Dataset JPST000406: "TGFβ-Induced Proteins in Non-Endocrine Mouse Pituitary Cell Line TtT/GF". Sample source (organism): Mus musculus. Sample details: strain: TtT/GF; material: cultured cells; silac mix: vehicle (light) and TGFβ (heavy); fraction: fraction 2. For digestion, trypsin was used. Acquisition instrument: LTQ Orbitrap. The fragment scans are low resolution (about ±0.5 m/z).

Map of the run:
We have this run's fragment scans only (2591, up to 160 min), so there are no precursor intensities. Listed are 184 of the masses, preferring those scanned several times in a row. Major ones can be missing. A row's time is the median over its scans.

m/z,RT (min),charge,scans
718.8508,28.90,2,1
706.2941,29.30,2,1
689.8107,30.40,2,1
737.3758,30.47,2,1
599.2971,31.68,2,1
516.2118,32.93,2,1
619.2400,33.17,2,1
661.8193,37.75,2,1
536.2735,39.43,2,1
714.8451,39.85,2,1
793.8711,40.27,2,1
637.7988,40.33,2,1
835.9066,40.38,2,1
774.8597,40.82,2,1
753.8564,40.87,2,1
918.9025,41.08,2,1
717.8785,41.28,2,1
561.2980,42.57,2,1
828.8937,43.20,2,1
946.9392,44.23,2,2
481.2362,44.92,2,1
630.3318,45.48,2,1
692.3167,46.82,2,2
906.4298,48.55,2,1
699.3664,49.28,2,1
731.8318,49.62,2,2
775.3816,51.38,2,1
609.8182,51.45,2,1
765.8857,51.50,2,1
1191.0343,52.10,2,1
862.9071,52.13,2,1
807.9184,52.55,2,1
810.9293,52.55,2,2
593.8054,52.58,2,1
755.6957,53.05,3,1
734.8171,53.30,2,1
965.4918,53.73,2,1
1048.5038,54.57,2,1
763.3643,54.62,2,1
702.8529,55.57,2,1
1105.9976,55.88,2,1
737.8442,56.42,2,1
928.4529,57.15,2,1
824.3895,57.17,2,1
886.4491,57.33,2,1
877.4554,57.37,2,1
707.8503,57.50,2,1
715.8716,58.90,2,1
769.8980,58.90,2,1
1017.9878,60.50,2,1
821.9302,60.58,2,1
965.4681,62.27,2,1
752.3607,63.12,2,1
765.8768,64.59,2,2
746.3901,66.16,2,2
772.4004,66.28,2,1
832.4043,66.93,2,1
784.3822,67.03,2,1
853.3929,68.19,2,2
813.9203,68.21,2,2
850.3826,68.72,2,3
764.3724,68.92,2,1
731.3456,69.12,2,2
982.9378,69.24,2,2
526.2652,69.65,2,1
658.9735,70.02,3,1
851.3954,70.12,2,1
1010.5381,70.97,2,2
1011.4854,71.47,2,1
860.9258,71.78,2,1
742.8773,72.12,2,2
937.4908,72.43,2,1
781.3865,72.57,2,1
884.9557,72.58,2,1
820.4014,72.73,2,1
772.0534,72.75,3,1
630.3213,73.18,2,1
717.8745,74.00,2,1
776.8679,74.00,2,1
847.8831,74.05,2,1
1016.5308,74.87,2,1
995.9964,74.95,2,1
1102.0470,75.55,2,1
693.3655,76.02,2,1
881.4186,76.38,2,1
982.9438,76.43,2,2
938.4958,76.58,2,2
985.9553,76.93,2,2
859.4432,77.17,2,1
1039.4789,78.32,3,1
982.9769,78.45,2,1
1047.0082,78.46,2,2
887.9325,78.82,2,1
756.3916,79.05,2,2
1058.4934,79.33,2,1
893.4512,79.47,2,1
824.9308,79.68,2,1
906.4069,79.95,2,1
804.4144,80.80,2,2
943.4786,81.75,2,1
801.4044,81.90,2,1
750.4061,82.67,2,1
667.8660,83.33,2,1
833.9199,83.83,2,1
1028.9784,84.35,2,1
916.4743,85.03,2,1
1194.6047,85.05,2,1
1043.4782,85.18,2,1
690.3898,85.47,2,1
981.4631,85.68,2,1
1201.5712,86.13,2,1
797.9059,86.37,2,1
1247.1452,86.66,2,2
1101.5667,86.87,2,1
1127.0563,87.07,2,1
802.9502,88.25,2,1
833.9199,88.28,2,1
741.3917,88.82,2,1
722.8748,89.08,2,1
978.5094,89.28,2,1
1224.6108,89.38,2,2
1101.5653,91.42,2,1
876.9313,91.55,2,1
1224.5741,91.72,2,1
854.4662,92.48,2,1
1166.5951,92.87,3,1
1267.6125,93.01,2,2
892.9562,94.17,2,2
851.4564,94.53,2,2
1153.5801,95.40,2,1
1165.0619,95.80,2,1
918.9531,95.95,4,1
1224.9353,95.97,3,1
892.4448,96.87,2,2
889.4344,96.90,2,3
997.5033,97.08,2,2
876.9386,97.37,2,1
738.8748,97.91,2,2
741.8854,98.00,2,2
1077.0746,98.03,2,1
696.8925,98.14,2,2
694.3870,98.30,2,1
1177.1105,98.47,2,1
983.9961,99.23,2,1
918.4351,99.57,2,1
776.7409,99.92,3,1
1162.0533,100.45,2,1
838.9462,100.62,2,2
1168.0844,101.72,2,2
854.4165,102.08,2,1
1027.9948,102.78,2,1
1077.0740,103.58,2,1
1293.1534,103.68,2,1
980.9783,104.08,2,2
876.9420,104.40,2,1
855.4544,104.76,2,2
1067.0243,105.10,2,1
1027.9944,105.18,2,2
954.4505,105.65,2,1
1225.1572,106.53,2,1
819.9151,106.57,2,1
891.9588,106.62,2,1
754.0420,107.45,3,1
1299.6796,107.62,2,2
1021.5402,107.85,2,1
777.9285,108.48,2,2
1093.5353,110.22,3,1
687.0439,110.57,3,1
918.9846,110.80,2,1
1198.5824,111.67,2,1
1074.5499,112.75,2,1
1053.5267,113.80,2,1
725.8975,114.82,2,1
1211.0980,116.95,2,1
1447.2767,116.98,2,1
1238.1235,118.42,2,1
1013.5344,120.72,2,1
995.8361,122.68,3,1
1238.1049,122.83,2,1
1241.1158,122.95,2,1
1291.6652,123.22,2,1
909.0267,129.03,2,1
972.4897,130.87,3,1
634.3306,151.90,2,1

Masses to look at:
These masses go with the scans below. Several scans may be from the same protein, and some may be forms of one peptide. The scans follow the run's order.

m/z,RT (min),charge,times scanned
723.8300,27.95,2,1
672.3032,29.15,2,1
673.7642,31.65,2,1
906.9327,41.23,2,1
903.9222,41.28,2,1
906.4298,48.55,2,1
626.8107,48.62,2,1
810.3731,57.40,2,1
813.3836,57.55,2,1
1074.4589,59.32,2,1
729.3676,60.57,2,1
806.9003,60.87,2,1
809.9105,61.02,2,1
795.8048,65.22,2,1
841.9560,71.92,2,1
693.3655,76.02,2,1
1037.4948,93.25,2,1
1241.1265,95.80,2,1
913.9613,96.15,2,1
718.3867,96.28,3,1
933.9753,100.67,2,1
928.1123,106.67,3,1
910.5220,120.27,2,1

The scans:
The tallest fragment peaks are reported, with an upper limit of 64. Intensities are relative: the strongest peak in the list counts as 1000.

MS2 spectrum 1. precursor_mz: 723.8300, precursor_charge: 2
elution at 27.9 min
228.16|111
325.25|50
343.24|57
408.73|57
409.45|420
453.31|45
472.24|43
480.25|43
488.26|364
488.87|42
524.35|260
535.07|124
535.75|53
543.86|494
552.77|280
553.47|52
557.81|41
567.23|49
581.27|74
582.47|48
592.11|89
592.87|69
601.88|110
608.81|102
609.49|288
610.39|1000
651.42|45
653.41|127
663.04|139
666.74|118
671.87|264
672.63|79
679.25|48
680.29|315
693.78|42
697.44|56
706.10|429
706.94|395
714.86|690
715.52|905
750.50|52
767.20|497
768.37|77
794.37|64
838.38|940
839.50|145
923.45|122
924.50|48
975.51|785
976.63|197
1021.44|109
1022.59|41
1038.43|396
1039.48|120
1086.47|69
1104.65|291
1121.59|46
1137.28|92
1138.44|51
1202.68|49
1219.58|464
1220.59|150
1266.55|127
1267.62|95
Sequence: NIDEHANEDVER(+6)
Confidence: 99%
Protein: Ras-related protein Rab-10 (Rab10, P61027)
Explained peaks: 228.16 -> b2+, 325.25 -> b3-H2O+, 343.24 -> b3+, 409.45 -> y3+, 472.24 -> b4+, 488.26 -> y8++, 524.35 -> y4+, 552.77 -> y9++, 581.27 -> a5+, 609.49 -> b5+, 610.39 -> y10++, 653.41 -> y5+, 666.74 -> y11++, 680.29 -> b6+, 714.86 -> precursor-H2O++, 750.50 -> y6-NH3+, 794.37 -> b7+, 838.38 -> y7+, 839.50 -> y7+ M+1, 923.45 -> b8+, 924.50 -> b8+ M+1, 975.51 -> y8+, 976.63 -> y8+ M+1, 1021.44 -> b9-NH3+, 1022.59 -> b9-NH3+ M+1, 1038.43 -> b9+, 1039.48 -> b9+ M+1, 1086.47 -> y9-H2O+, 1104.65 -> y9+, 1202.68 -> y10-NH3+, 1219.58 -> y10+, 1220.59 -> y10+ M+1, 1266.55 -> b11+, 1267.62 -> b11+ M+1

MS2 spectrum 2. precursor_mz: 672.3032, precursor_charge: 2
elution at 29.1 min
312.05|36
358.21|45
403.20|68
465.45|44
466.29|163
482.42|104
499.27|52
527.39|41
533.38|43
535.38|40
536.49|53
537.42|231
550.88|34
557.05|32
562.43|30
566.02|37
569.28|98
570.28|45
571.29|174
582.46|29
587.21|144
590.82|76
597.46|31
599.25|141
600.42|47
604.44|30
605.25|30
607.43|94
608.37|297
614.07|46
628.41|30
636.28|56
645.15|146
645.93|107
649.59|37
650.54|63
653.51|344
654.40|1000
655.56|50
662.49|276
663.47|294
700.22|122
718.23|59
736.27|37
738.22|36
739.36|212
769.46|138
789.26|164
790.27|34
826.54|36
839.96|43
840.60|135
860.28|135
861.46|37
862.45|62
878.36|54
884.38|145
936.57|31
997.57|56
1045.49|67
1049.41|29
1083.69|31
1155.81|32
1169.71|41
Sequence: EMDQTMAANAQK(+6)
Confidence: 99%
Protein: UMP-CMP kinase (Cmpk1, Q9DBP5)
Explained peaks: 358.21 -> b3-H2O+, 466.29 -> y4+, 537.42 -> y5+, 587.21 -> b5-H2O+, 605.25 -> b5+, 608.37 -> y6+, 663.47 -> precursor-H2O++, 718.23 -> b6-H2O+, 736.27 -> b6+, 739.36 -> y7+, 789.26 -> b7-H2O+, 840.60 -> y8+, 860.28 -> b8-H2O+, 878.36 -> b8+, 1045.49 -> b10-H2O+, 1083.69 -> y10+

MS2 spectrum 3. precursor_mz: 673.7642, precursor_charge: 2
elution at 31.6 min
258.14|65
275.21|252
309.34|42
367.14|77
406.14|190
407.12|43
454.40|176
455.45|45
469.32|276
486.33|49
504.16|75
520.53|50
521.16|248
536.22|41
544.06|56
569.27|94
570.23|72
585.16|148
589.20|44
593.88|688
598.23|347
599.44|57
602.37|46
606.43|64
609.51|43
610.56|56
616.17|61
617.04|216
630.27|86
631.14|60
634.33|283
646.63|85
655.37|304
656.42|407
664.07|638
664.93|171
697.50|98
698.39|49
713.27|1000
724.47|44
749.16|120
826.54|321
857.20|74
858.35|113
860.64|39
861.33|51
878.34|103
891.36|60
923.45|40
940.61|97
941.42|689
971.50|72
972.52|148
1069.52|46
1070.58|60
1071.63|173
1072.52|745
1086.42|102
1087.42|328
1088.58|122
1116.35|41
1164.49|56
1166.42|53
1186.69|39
Sequence: NC(cam)MDIDEC(cam)QR(+6)
Confidence: 99%
Protein: Fibrillin-1 (Fbn1, Q61554)
Explained peaks: 258.14 -> b2-NH3+, 275.21 -> b2+, 309.34 -> y2+, 406.14 -> b3+, 407.12 -> b3+ M+1, 469.32 -> y3+, 504.16 -> b4-NH3+, 521.16 -> b4+, 598.23 -> y4+, 616.17 -> b5-H2O+, 617.04 -> y9++ or b5-NH3+, 634.33 -> b5+, 713.27 -> y5+, 749.16 -> b6+, 826.54 -> y6+, 861.33 -> b7-NH3+, 878.34 -> b7+, 923.45 -> y7-H2O+, 941.42 -> y7+, 1072.52 -> y8+, 1166.42 -> b9+

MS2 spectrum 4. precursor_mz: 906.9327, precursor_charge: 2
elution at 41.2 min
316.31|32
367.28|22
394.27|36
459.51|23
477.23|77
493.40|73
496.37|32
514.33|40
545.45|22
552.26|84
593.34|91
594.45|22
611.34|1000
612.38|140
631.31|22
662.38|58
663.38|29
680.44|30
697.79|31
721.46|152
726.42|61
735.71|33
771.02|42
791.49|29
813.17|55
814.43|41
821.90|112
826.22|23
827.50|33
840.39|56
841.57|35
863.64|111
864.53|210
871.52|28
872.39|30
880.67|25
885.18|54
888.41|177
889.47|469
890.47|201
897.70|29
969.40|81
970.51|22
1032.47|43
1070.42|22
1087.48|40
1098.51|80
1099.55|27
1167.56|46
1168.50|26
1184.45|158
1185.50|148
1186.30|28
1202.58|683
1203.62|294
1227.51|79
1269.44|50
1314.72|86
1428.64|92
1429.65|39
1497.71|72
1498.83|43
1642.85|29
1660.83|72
Sequence: VATLNSEEENDPPTYK(+6)
Confidence: 99%
Protein: Vigilin (Hdlbp, Q8VDJ3)
Explained peaks: 316.31 -> y2+, 367.28 -> b4-H2O+, 496.37 -> y4-H2O+, 514.33 -> y4+, 593.34 -> y5-H2O+, 611.34 -> y5+, 612.38 -> y5+ M+1, 726.42 -> y6+, 821.90 -> y14++, 827.50 -> b8-NH3+, 840.39 -> y7+, 841.57 -> y7+ M+1, 969.40 -> y8+, 970.51 -> y8+ M+1, 1070.42 -> b10-NH3+, 1087.48 -> b10+, 1098.51 -> y9+, 1099.55 -> y9+ M+1, 1184.45 -> b11-H2O+, 1202.58 -> b11+, 1203.62 -> b11+ M+1, 1227.51 -> y10+, 1314.72 -> y11+, 1428.64 -> y12+, 1429.65 -> y12+ M+1, 1497.71 -> b14+, 1498.83 -> b14+ M+1, 1660.83 -> b15+

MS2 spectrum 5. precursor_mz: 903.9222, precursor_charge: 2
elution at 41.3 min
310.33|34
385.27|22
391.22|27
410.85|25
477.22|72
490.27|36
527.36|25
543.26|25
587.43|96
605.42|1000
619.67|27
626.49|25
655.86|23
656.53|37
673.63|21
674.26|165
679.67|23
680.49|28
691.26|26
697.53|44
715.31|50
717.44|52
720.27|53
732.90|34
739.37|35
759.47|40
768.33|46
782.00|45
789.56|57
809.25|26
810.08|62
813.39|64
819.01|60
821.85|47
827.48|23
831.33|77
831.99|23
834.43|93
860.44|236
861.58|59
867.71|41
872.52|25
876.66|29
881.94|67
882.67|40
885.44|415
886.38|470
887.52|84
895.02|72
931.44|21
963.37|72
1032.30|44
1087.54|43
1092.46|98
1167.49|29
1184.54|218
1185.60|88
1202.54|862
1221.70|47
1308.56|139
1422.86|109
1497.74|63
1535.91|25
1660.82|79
Relative to scan 4, this peptide measures about 6.02 Da lighter. The peaks in common include scan 4's b10+, b11+, b14+ and b15+. Moved by the same mass: scan 4's y2+ to 310.33, y5+ to 605.42, y6+ to 720.27, y7+ to 834.43, y8+ to 963.37.
Sequence: VATLNSEEENDPPTYK
Confidence: 99%
Protein: Vigilin (Hdlbp, Q8VDJ3)
Explained peaks: 310.33 -> y2+, 385.27 -> b4+, 490.27 -> y4-H2O+, 587.43 -> y5-H2O+, 605.42 -> y5+, 697.53 -> b7-H2O+, 715.31 -> b7+, 720.27 -> y6+, 768.33 -> y13++, 819.01 -> y14++, 827.48 -> b8-NH3+, 834.43 -> y7+, 895.02 -> precursor-H2O++, 963.37 -> y8+, 1087.54 -> b10+, 1092.46 -> y9+, 1184.54 -> b11-H2O+, 1202.54 -> b11+, 1221.70 -> y10+, 1308.56 -> y11+, 1422.86 -> y12+, 1497.74 -> b14+, 1535.91 -> y13+, 1660.82 -> b15+

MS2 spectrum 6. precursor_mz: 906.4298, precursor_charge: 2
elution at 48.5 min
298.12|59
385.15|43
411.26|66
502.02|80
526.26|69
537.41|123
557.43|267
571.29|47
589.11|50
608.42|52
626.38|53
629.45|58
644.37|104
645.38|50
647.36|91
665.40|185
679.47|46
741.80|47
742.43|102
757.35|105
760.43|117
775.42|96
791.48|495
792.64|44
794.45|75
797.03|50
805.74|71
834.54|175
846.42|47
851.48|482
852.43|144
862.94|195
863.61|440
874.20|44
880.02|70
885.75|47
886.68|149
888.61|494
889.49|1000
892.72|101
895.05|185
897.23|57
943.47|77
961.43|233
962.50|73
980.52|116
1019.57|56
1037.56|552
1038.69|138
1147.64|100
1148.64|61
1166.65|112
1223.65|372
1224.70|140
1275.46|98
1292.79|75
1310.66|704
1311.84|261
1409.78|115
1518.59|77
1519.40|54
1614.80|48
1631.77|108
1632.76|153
Sequence: AMSLVSGEGEGEQNEIR(+6)
Confidence: 99%
Protein: Inositol 1,4,5-trisphosphate-gated calcium channel ITPR3 (Itpr3, P70227)
Explained peaks: 385.15 -> b4-H2O+, 537.41 -> y4+, 571.29 -> b6-H2O+, 665.40 -> y5+, 757.35 -> b8-H2O+, 775.42 -> b8+, 794.45 -> y6+, 805.74 -> y15++, 834.54 -> y7-NH3+, 851.48 -> y7+, 852.43 -> y7+ M+1, 943.47 -> b10-H2O+, 961.43 -> b10+, 980.52 -> y8+, 1019.57 -> y9-H2O+, 1037.56 -> y9+, 1038.69 -> y9+ M+1, 1147.64 -> b12+, 1166.65 -> y10+, 1223.65 -> y11+, 1224.70 -> y11+ M+1, 1292.79 -> y12-H2O+, 1310.66 -> y12+, 1311.84 -> y12+ M+1, 1409.78 -> y13+, 1518.59 -> b15+, 1519.40 -> b15+ M+1, 1614.80 -> b16-NH3+, 1631.77 -> b16+

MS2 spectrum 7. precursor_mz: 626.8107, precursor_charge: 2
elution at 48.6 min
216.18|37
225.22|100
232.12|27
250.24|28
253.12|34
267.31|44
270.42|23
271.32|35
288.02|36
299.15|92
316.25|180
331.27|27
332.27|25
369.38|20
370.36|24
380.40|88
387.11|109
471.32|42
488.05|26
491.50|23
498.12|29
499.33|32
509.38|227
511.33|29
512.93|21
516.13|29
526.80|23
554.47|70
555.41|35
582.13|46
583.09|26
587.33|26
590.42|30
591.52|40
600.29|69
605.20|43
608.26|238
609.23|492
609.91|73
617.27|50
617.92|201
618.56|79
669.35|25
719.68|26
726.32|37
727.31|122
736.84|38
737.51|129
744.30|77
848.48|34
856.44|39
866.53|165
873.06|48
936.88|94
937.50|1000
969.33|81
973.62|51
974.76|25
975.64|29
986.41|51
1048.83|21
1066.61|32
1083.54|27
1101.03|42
Sequence: WEAEEVELNK(+6)
Confidence: 99%
Protein: Cysteine--tRNA ligase, cytoplasmic (Cars1, Q9ER72)
Explained peaks: 250.24 -> y2-NH3+, 267.31 -> y2+, 288.02 -> a2+, 299.15 -> b2-NH3+, 316.25 -> b2+, 380.40 -> y3+, 387.11 -> b3+, 498.12 -> b4-H2O+, 509.38 -> y4+, 516.13 -> b4+, 590.42 -> y5-H2O+, 608.26 -> y5+, 617.92 -> precursor-H2O++, 726.32 -> b6-H2O+, 737.51 -> y6+, 744.30 -> b6+, 848.48 -> y7-H2O+, 866.53 -> y7+, 937.50 -> y8+, 986.41 -> b8+, 1066.61 -> y9+, 1083.54 -> b9-NH3+

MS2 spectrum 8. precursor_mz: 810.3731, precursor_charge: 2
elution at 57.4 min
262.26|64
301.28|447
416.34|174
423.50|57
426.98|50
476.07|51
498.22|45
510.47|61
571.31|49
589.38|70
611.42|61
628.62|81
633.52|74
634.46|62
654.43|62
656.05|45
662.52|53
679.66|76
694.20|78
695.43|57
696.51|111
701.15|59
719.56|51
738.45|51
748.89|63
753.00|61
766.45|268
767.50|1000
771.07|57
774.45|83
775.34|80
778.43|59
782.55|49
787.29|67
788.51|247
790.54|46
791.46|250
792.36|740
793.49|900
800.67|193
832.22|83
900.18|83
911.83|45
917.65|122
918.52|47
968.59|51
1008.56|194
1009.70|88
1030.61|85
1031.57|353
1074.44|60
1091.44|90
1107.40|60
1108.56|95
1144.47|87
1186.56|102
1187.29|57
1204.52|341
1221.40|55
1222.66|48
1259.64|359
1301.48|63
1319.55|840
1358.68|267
Sequence: TC(cam)VDINEC(cam)VLDPGK
Confidence: 99%
Protein: Fibrillin-1 (Fbn1, Q61554)
Explained peaks: 262.26 -> b2+, 301.28 -> y3+, 416.34 -> y4+, 476.07 -> b4+, 571.31 -> b5-H2O+, 589.38 -> b5+, 611.42 -> y6-NH3+, 628.62 -> y6+, 788.51 -> y7+, 832.22 -> b7+, 917.65 -> y8+, 918.52 -> y8+ M+1, 1031.57 -> y9+, 1074.44 -> b9-NH3+, 1091.44 -> b9+, 1144.47 -> y10+, 1186.56 -> b10-H2O+, 1204.52 -> b10+, 1259.64 -> y11+, 1301.48 -> b11-H2O+, 1319.55 -> b11+, 1358.68 -> y12+

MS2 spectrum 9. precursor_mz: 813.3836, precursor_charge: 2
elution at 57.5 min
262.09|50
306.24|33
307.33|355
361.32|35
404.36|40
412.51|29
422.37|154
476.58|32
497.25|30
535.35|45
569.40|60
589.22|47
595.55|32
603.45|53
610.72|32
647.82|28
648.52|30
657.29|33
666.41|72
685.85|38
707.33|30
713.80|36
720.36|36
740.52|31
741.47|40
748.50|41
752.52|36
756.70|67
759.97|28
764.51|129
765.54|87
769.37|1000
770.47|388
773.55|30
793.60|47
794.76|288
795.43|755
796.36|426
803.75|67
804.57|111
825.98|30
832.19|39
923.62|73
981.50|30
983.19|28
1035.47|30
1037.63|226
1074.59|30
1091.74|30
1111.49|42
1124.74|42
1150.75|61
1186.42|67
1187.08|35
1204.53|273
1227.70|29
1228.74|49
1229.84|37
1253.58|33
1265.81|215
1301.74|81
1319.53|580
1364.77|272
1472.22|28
Against scan 8, the neutral mass is about 6.02 Da heavier. Recurring here: scan 8's b2+, b10+ and b11+. Moved by the same mass: that scan's y3+ to 307.33, y4+ to 422.37, y8+ to 923.62, y9+ to 1037.63, y10+ to 1150.75.
Sequence: TC(cam)VDINEC(cam)VLDPGK(+6)
Confidence: 99%
Protein: Fibrillin-1 (Fbn1, Q61554)
Explained peaks: 262.09 -> b2+, 307.33 -> y3+, 361.32 -> b3+, 404.36 -> y4-H2O+, 422.37 -> y4+, 535.35 -> y5+, 804.57 -> precursor-H2O++, 923.62 -> y8+, 1037.63 -> y9+, 1074.59 -> b9-NH3+, 1150.75 -> y10+, 1204.53 -> b10+, 1265.81 -> y11+, 1301.74 -> b11-H2O+, 1319.53 -> b11+, 1364.77 -> y12+

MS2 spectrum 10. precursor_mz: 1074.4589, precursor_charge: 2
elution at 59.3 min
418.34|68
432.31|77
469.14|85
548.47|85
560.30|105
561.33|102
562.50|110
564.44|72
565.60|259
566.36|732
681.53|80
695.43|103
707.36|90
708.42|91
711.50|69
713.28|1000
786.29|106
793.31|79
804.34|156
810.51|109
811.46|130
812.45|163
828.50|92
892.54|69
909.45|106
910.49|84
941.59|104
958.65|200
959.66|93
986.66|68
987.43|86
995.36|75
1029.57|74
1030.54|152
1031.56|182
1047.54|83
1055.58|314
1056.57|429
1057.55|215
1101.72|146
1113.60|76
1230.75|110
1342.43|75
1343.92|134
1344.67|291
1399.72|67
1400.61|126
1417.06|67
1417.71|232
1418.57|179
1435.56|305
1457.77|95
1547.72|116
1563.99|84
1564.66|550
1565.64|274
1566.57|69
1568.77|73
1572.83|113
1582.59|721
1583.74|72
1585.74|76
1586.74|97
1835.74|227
Sequence: GTQC(cam)EDINEC(cam)EVFPGVC(cam)K(+6)
Confidence: 99%
Protein: Fibrillin-1 (Fbn1, Q61554)
Explained peaks: 469.14 -> y4+, 566.36 -> y5+, 695.43 -> y6-H2O+, 713.28 -> y6+, 786.29 -> b7-H2O+, 804.34 -> b7+, 812.45 -> y7+, 941.59 -> y8+, 986.66 -> y16-H2O++, 995.36 -> y16++, 1029.57 -> b9-H2O+, 1047.54 -> b9+, 1101.72 -> y9+, 1230.75 -> y10+, 1344.67 -> y11+, 1435.56 -> b12+, 1457.77 -> y12+, 1564.66 -> b13-H2O+, 1572.83 -> y13+, 1582.59 -> b13+, 1583.74 -> b13+ M+1, 1835.74 -> b16+

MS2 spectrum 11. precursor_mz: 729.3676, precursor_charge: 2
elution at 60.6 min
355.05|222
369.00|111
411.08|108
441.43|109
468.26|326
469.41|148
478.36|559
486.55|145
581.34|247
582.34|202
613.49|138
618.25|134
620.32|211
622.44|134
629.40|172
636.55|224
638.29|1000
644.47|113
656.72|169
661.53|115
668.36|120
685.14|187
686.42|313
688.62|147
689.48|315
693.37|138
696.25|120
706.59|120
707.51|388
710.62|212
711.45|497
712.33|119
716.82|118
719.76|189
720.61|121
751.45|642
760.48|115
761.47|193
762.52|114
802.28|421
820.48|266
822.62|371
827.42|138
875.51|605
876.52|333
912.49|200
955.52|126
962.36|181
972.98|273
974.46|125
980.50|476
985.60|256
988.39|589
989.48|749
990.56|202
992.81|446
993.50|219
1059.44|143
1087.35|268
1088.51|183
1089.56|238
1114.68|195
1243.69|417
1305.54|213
Sequence: TIEEYAIC(cam)PDLK(+6)
Confidence: 99%
Protein: Phosphoglucomutase-1 (Pgm1, Q9D0F9)
Explained peaks: 478.36 -> y4+, 622.44 -> y10++, 638.29 -> y5+, 707.51 -> b6+, 751.45 -> y6+, 820.48 -> b7+, 822.62 -> y7+, 980.50 -> b8+, 985.60 -> y8+, 1114.68 -> y9+, 1243.69 -> y10+, 1305.54 -> b11+

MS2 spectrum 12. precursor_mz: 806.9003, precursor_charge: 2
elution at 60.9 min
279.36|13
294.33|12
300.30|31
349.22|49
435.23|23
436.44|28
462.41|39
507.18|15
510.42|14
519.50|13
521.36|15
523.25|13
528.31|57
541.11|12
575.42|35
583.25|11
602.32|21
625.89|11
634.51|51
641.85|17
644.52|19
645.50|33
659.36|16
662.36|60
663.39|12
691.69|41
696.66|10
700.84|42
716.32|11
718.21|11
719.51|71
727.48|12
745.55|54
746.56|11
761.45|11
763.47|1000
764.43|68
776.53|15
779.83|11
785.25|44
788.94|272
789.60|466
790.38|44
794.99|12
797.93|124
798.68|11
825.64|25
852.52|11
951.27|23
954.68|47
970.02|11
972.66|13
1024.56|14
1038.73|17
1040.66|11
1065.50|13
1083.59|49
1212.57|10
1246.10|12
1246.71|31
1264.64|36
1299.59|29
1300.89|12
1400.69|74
Sequence: VLTSEEEYSLLSDK
Confidence: 99%
Protein: Protein Niban 1 (Niban1, Q3UW53)
Explained peaks: 349.22 -> y3+, 462.41 -> y4+, 575.42 -> y5+, 645.50 -> y6-NH3+, 662.36 -> y6+, 663.39 -> y6+ M+1, 700.84 -> y12++, 797.93 -> precursor-H2O++, 1083.59 -> y9+, 1246.71 -> b11-H2O+, 1264.64 -> b11+, 1299.59 -> y11+, 1400.69 -> y12+

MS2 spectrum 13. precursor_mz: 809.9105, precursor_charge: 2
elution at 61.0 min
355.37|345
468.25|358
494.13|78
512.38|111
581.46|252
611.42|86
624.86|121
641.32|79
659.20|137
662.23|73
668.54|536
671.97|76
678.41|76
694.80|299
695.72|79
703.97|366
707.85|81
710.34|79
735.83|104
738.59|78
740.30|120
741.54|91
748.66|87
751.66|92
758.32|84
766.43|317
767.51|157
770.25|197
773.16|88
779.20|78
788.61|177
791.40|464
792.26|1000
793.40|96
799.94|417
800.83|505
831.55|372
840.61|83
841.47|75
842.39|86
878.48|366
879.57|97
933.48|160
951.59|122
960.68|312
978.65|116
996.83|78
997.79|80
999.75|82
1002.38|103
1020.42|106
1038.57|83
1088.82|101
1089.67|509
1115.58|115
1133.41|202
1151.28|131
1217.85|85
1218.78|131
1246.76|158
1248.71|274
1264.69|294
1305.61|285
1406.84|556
Compared with scan 12, the neutral mass is about 6.02 Da heavier. Recurring here: scan 12's b11+. Moved by the same mass: that scan's y3+ to 355.37, y4+ to 468.25, y5+ to 581.46, y6+ to 668.54, y9+ to 1089.67.
Sequence: VLTSEEEYSLLSDK(+6)
Confidence: 99%
Protein: Protein Niban 1 (Niban1, Q3UW53)
Explained peaks: 355.37 -> y3+, 468.25 -> y4+, 512.38 -> b5-H2O+, 581.46 -> y5+, 641.32 -> b6-H2O+, 659.20 -> b6+, 668.54 -> y6+, 703.97 -> y12++, 788.61 -> b7+, 800.83 -> precursor-H2O++, 831.55 -> y7+, 933.48 -> b8-H2O+, 951.59 -> b8+, 960.68 -> y8+, 1020.42 -> b9-H2O+, 1038.57 -> b9+, 1089.67 -> y9+, 1218.78 -> y10+, 1246.76 -> b11-H2O+, 1264.69 -> b11+, 1305.61 -> y11+, 1406.84 -> y12+

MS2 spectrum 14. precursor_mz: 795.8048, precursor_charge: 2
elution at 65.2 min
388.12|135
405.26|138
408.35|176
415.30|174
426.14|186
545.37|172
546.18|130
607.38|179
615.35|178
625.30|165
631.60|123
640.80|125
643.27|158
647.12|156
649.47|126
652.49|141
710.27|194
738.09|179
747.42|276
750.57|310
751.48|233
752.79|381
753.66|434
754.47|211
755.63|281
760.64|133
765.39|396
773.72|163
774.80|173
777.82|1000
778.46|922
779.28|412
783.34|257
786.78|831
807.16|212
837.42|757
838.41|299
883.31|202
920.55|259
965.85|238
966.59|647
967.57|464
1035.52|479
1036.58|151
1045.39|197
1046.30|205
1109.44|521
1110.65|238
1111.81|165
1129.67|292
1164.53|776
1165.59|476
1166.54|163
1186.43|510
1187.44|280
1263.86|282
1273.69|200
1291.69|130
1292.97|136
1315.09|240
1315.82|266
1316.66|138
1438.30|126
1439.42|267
Sequence: C(cam)DEGYESGFMMMK(+6)
Confidence: 99%
Protein: Fibrillin-1 (Fbn1, Q61554)
Explained peaks: 405.26 -> b3+, 415.30 -> y3+, 607.38 -> b5-H2O+, 625.30 -> b5+, 750.57 -> y6+, 786.78 -> precursor-H2O++, 837.42 -> y7+, 838.41 -> y7+ M+1, 966.59 -> y8+, 967.57 -> y8+ M+1, 1045.39 -> b9+, 1129.67 -> y9+, 1186.43 -> y10+, 1187.44 -> y10+ M+1, 1315.82 -> y11+, 1316.66 -> y11+ M+1

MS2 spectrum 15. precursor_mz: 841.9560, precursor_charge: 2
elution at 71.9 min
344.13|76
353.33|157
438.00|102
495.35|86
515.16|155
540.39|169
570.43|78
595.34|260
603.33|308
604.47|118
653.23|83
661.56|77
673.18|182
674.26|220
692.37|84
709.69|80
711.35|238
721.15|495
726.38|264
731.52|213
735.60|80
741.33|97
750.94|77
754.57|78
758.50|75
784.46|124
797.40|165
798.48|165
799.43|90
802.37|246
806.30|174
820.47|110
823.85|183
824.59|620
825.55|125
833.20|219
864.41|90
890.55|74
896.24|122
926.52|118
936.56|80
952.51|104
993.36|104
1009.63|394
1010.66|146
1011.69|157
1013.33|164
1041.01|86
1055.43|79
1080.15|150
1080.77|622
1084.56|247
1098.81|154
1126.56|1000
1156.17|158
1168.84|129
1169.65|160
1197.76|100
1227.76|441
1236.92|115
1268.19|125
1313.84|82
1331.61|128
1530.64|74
Sequence: LADFGVAGQLTDTQIK(+6)
Confidence: 99%
Protein: Serine/threonine-protein kinase 24 (Stk24, Q99KH8) (or a close relative)
Explained peaks: 495.35 -> y4+, 603.33 -> b6+, 604.47 -> b6+ M+1, 674.26 -> b7+, 692.37 -> y13++, 711.35 -> y6+, 731.52 -> b8+, 824.59 -> y7+, 825.55 -> y7+ M+1, 833.20 -> precursor-H2O++, 952.51 -> y8+, 1009.63 -> y9+, 1010.66 -> y9+ M+1, 1055.43 -> b11-H2O+, 1080.77 -> y10+, 1236.92 -> y12+, 1530.64 -> b15+

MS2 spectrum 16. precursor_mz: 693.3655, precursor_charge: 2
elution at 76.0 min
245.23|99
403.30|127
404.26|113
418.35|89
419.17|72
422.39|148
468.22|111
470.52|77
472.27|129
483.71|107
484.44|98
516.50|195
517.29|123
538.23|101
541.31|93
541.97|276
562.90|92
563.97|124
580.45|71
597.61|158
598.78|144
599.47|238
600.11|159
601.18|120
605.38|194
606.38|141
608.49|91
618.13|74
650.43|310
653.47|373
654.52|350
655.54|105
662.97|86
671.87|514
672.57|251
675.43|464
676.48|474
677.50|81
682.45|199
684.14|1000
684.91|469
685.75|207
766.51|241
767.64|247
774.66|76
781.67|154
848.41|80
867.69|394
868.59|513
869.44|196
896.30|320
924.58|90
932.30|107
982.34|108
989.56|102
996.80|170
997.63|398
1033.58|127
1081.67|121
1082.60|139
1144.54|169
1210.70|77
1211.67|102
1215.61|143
Sequence: GLAFTDVDVDSIK(+6)
Confidence: 99%
Protein: Fibronectin (Fn1, P11276)
Explained peaks: 468.22 -> y4+, 472.27 -> b5-H2O+, 605.38 -> b6+, 608.49 -> y11++, 682.45 -> y6+, 684.14 -> precursor-H2O++, 997.63 -> y9+, 1033.58 -> b10+, 1144.54 -> y10+, 1215.61 -> y11+ or b12-H2O+

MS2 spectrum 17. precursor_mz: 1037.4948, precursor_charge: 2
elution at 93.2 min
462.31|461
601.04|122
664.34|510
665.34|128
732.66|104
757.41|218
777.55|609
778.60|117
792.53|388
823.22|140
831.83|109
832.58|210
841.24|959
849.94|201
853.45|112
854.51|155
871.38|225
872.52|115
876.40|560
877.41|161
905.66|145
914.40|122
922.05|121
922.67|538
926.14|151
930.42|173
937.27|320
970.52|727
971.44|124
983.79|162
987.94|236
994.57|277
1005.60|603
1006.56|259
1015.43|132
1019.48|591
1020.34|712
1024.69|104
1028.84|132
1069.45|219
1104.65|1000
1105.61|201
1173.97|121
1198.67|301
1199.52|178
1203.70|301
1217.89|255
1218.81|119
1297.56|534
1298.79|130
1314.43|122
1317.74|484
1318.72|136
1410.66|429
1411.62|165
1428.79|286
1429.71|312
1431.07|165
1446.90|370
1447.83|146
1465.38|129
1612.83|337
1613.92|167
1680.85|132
Sequence: VFEDHENVVEVLSDWTR
Confidence: 99%
Protein: Amyloid beta A4 precursor protein-binding family B member 1-interacting protein (Apbb1ip, Q8R5A3)
Explained peaks: 462.31 -> y3+, 664.34 -> y5+, 665.34 -> y5+ M+1, 757.41 -> b6+, 777.55 -> y6+, 778.60 -> y6+ M+1, 792.53 -> y13++, 849.94 -> y14++, 853.45 -> b7-H2O+, 854.51 -> b7-NH3+, 871.38 -> b7+, 872.52 -> b7+ M+1, 876.40 -> y7+, 877.41 -> y7+ M+1, 905.66 -> y15-H2O++, 914.40 -> y15++, 970.52 -> b8+, 971.44 -> b8+ M+1, 987.94 -> y16++, 1005.60 -> y8+, 1006.56 -> y8+ M+1, 1028.84 -> precursor-H2O++, 1069.45 -> b9+, 1104.65 -> y9+, 1105.61 -> y9+ M+1, 1198.67 -> b10+, 1199.52 -> b10+ M+1, 1203.70 -> y10+, 1297.56 -> b11+, 1317.74 -> y11+, 1318.72 -> y11+ M+1, 1410.66 -> b12+, 1411.62 -> b12+ M+1, 1428.79 -> y12-H2O+, 1446.90 -> y12+, 1447.83 -> y12+ M+1, 1612.83 -> b14+, 1613.92 -> b14+ M+1, 1680.85 -> y14-H2O+

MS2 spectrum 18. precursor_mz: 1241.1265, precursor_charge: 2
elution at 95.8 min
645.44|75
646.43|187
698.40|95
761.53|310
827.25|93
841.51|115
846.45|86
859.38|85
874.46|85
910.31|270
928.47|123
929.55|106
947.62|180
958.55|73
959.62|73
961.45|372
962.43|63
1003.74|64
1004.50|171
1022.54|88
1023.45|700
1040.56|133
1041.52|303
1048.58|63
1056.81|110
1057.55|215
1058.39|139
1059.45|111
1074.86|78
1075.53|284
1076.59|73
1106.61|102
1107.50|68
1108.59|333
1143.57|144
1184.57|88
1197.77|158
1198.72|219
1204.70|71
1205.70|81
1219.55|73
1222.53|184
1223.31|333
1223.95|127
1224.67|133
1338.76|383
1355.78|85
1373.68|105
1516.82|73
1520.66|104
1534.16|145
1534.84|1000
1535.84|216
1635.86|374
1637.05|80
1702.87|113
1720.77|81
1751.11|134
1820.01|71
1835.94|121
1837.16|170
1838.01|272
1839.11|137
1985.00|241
Sequence: VGLVQFSDTPVTEFSLDTYQTK(+6)
Confidence: 99%
Protein: Collagen alpha-3(VI) chain (Col6a3, E9PWQ3)
Explained peaks: 646.43 -> y5+, 761.53 -> y6+, 846.45 -> b8+, 874.46 -> y7+, 947.62 -> b9+, 961.45 -> y8+, 962.43 -> y8+ M+1, 1106.61 -> y19++, 1108.59 -> y9+, 1143.57 -> b11+, 1219.55 -> y10-H2O+, 1338.76 -> y11+, 1355.78 -> b13-H2O+, 1373.68 -> b13+, 1516.82 -> y13-H2O+, 1534.84 -> y13+, 1535.84 -> y13+ M+1, 1635.86 -> y14+, 1637.05 -> y14+ M+1, 1702.87 -> b16-H2O+, 1820.01 -> y16-H2O+, 1835.94 -> b17+, 1838.01 -> y16+, 1839.11 -> y16+ M+1, 1985.00 -> y17+

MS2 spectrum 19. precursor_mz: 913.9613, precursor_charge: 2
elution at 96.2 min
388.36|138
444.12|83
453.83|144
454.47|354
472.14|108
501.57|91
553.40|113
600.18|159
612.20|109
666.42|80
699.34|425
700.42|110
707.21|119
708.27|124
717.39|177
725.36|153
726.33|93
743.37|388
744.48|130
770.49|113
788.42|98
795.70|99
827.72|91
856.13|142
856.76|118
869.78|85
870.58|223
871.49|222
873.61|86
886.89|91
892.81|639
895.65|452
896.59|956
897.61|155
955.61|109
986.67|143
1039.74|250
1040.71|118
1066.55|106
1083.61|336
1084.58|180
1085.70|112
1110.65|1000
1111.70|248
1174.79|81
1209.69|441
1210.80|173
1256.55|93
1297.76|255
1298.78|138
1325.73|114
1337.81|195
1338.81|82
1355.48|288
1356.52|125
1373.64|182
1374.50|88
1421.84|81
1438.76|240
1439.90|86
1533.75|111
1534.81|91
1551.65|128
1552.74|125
Sequence: EC(cam)SLQVAEDELVSTLK(+6)
Confidence: 99%
Protein: Ubiquitin-like protein 4A (Ubl4a, P21126)
Explained peaks: 454.47 -> y4+, 472.14 -> b4-H2O+, 553.40 -> y5+, 666.42 -> y6+, 699.34 -> b6-H2O+, 717.39 -> b6+, 770.49 -> b7-H2O+, 788.42 -> b7+, 1039.74 -> y9+, 1040.71 -> y9+ M+1, 1110.65 -> y10+, 1111.70 -> y10+ M+1, 1209.69 -> y11+, 1210.80 -> y11+ M+1, 1256.55 -> b11-H2O+, 1337.81 -> y12+, 1338.81 -> y12+ M+1, 1373.64 -> b12+, 1374.50 -> b12+ M+1, 1533.75 -> a14+

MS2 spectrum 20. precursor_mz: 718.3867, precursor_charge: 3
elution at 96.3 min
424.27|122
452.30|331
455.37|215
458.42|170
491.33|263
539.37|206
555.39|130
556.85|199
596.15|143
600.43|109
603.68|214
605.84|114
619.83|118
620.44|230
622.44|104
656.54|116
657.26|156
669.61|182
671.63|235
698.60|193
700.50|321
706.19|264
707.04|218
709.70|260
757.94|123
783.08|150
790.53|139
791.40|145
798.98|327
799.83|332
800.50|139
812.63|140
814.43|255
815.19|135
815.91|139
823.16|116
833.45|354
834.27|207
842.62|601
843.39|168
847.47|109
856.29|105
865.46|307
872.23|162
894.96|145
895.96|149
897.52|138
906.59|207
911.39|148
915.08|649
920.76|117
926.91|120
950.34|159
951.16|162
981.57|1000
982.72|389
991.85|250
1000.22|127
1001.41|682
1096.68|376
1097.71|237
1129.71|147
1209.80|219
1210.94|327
Sequence: EINLSPDSSSVIVSGLMVATK(+6)
Confidence: 90%
Protein: Fibronectin (Fn1, P11276)
Explained peaks: 424.27 -> y4+, 452.30 -> b4-H2O+, 539.37 -> b5-H2O+, 555.39 -> y5+, 605.84 -> y12++, 671.63 -> b13++, 798.98 -> y16++, 799.83 -> b16++, 812.63 -> y8+, 842.62 -> y17++, 865.46 -> b17++, 911.39 -> y9+, 915.08 -> b18++, 1001.41 -> b20++, 1129.71 -> b11+, 1210.94 -> y12+

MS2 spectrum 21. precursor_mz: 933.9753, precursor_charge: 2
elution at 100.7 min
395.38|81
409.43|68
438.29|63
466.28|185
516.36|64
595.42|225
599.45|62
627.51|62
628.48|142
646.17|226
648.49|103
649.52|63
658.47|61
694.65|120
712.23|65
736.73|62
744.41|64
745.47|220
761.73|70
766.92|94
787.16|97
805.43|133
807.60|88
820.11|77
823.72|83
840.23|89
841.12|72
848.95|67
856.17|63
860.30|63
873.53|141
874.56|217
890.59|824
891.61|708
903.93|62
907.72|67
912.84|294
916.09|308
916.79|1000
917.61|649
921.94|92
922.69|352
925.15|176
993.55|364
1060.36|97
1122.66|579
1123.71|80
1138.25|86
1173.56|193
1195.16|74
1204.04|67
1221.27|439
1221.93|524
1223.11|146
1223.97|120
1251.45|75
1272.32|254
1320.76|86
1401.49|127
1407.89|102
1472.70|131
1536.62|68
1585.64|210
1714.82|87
Sequence: GLC(cam)ESVVEADLVEALEK(+6)
Confidence: 99%
Protein: Heterogeneous nuclear ribonucleoprotein L-like (Hnrnpll, Q921F4)
Explained peaks: 395.38 -> y3+, 466.28 -> y4+, 595.42 -> y5+, 628.48 -> b6-H2O+, 646.17 -> b6+, 694.65 -> y6+, 745.47 -> b7+, 807.60 -> y7+, 848.95 -> y15++, 874.56 -> b8+, 922.69 -> y8+, 925.15 -> precursor-H2O++, 993.55 -> y9+, 1060.36 -> b10+, 1122.66 -> y10+, 1123.71 -> y10+ M+1, 1173.56 -> b11+, 1221.93 -> y11+, 1223.11 -> y11+ M+1, 1320.76 -> y12+, 1401.49 -> b13+, 1407.89 -> y13+, 1472.70 -> b14+, 1536.62 -> y14+, 1585.64 -> b15+, 1714.82 -> b16+

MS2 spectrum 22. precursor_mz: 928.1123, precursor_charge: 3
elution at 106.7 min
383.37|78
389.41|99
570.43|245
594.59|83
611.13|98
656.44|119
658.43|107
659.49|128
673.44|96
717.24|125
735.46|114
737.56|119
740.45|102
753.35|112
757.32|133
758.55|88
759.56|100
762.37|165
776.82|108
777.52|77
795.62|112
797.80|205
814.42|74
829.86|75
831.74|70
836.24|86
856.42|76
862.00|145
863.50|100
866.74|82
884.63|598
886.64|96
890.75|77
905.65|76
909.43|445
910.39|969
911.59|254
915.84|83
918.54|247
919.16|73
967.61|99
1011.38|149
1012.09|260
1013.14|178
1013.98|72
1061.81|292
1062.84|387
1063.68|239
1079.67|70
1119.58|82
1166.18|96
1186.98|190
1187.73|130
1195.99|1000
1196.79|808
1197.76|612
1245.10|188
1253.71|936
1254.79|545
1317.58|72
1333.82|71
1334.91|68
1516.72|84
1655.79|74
Sequence: IC(cam)DPGLTSFEPEALGNLVEGMDFHK(+6)
Confidence: 45%
Other contenders: none of these [55%]
Protein: Calcium/calmodulin-dependent protein kinase type II subunit gamma (Camk2g, Q923T9), if the peptide is right
Explained peaks: 656.44 -> b6+, 740.45 -> y6+, 757.32 -> b7+, 884.63 -> y24-H2O+++, 890.75 -> y24+++

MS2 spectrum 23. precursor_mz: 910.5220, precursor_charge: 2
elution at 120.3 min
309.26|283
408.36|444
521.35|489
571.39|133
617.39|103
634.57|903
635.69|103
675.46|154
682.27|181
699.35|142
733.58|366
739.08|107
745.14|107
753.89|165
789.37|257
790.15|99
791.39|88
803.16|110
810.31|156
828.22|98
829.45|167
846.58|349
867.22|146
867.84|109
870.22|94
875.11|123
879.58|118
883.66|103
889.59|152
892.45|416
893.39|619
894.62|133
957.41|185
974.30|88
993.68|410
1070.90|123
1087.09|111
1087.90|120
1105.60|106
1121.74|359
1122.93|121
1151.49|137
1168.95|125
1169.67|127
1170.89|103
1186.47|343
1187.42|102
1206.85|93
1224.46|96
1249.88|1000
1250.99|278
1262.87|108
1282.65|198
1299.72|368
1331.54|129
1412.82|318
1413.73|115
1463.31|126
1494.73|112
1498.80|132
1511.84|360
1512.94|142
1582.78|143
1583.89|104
Sequence: IEDNVQQFLVLLVAGR(+6)
Confidence: 99%
Protein: Collagen alpha-3(VI) chain (Col6a3, E9PWQ3)
Explained peaks: 309.26 -> y3+, 408.36 -> y4+, 521.35 -> y5+, 571.39 -> b5+, 617.39 -> y6-NH3+, 634.57 -> y6+, 635.69 -> y6+ M+1, 682.27 -> b6-NH3+, 699.35 -> b6+, 733.58 -> y7+, 810.31 -> b7-NH3+, 846.58 -> y8+, 957.41 -> b8-NH3+, 993.68 -> y9+, 1121.74 -> y10+, 1122.93 -> y10+ M+1, 1169.67 -> b10-NH3+, 1249.88 -> y11+, 1250.99 -> y11+ M+1, 1282.65 -> b11-NH3+, 1299.72 -> b11+, 1412.82 -> b12+, 1413.73 -> b12+ M+1, 1511.84 -> b13+, 1512.94 -> b13+ M+1, 1582.78 -> b14+, 1583.89 -> b14+ M+1

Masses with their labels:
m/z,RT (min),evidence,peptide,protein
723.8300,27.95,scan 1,NIDEHANEDVER(+6),Rab10
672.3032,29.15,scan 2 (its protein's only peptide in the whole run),EMDQTMAANAQK(+6),Cmpk1 (rests on one peptide)
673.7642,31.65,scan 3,NC(cam)MDIDEC(cam)QR(+6),Fbn1
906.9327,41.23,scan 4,VATLNSEEENDPPTYK(+6),Hdlbp
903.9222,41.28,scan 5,VATLNSEEENDPPTYK,Hdlbp
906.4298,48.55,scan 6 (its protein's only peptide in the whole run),AMSLVSGEGEGEQNEIR(+6),Itpr3 (rests on one peptide)
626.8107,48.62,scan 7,WEAEEVELNK(+6),Cars1
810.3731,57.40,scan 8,TC(cam)VDINEC(cam)VLDPGK,Fbn1
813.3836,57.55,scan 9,TC(cam)VDINEC(cam)VLDPGK(+6),Fbn1
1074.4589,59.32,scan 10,GTQC(cam)EDINEC(cam)EVFPGVC(cam)K(+6),Fbn1
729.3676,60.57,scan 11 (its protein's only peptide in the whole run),TIEEYAIC(cam)PDLK(+6),Pgm1 (rests on one peptide)
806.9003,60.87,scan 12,VLTSEEEYSLLSDK,Niban1
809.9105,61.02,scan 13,VLTSEEEYSLLSDK(+6),Niban1
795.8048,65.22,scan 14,C(cam)DEGYESGFMMMK(+6),Fbn1
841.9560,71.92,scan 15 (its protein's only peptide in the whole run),LADFGVAGQLTDTQIK(+6),Stk24 (or a close relative) (rests on one peptide)
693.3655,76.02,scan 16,GLAFTDVDVDSIK(+6),Fn1
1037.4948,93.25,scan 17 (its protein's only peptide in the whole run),VFEDHENVVEVLSDWTR,Apbb1ip (rests on one peptide)
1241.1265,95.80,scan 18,VGLVQFSDTPVTEFSLDTYQTK(+6),Col6a3
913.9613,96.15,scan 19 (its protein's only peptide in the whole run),EC(cam)SLQVAEDELVSTLK(+6),Ubl4a (rests on one peptide)
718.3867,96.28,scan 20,EINLSPDSSSVIVSGLMVATK(+6),Fn1
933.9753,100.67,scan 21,GLC(cam)ESVVEADLVEALEK(+6),Hnrnpll
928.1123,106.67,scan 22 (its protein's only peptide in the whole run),IC(cam)DPGLTSFEPEALGNLVEGMDFHK(+6) (only a guess),"Camk2g, if the peptide is right (rests on one peptide)"
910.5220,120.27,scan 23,IEDNVQQFLVLLVAGR(+6),Col6a3

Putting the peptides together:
- Scans 3, 8, 9, 10 and 14: 4 peptides of Fibrillin-1 (Fbn1, Q61554). These scans cover residues 907-924, 1099-1121 and 1972-1985 of its 2873 residues.
- Scans 16 and 20: 2 peptides of Fibronectin (Fn1, P11276). These scans cover residues 1727-1739 and 1857-1877 of its 2477 residues.
- Scans 18 and 23: 2 peptides of Collagen alpha-3(VI) chain (Col6a3, E9PWQ3). These scans cover residues 677-698 and 935-950 of its 3284 residues.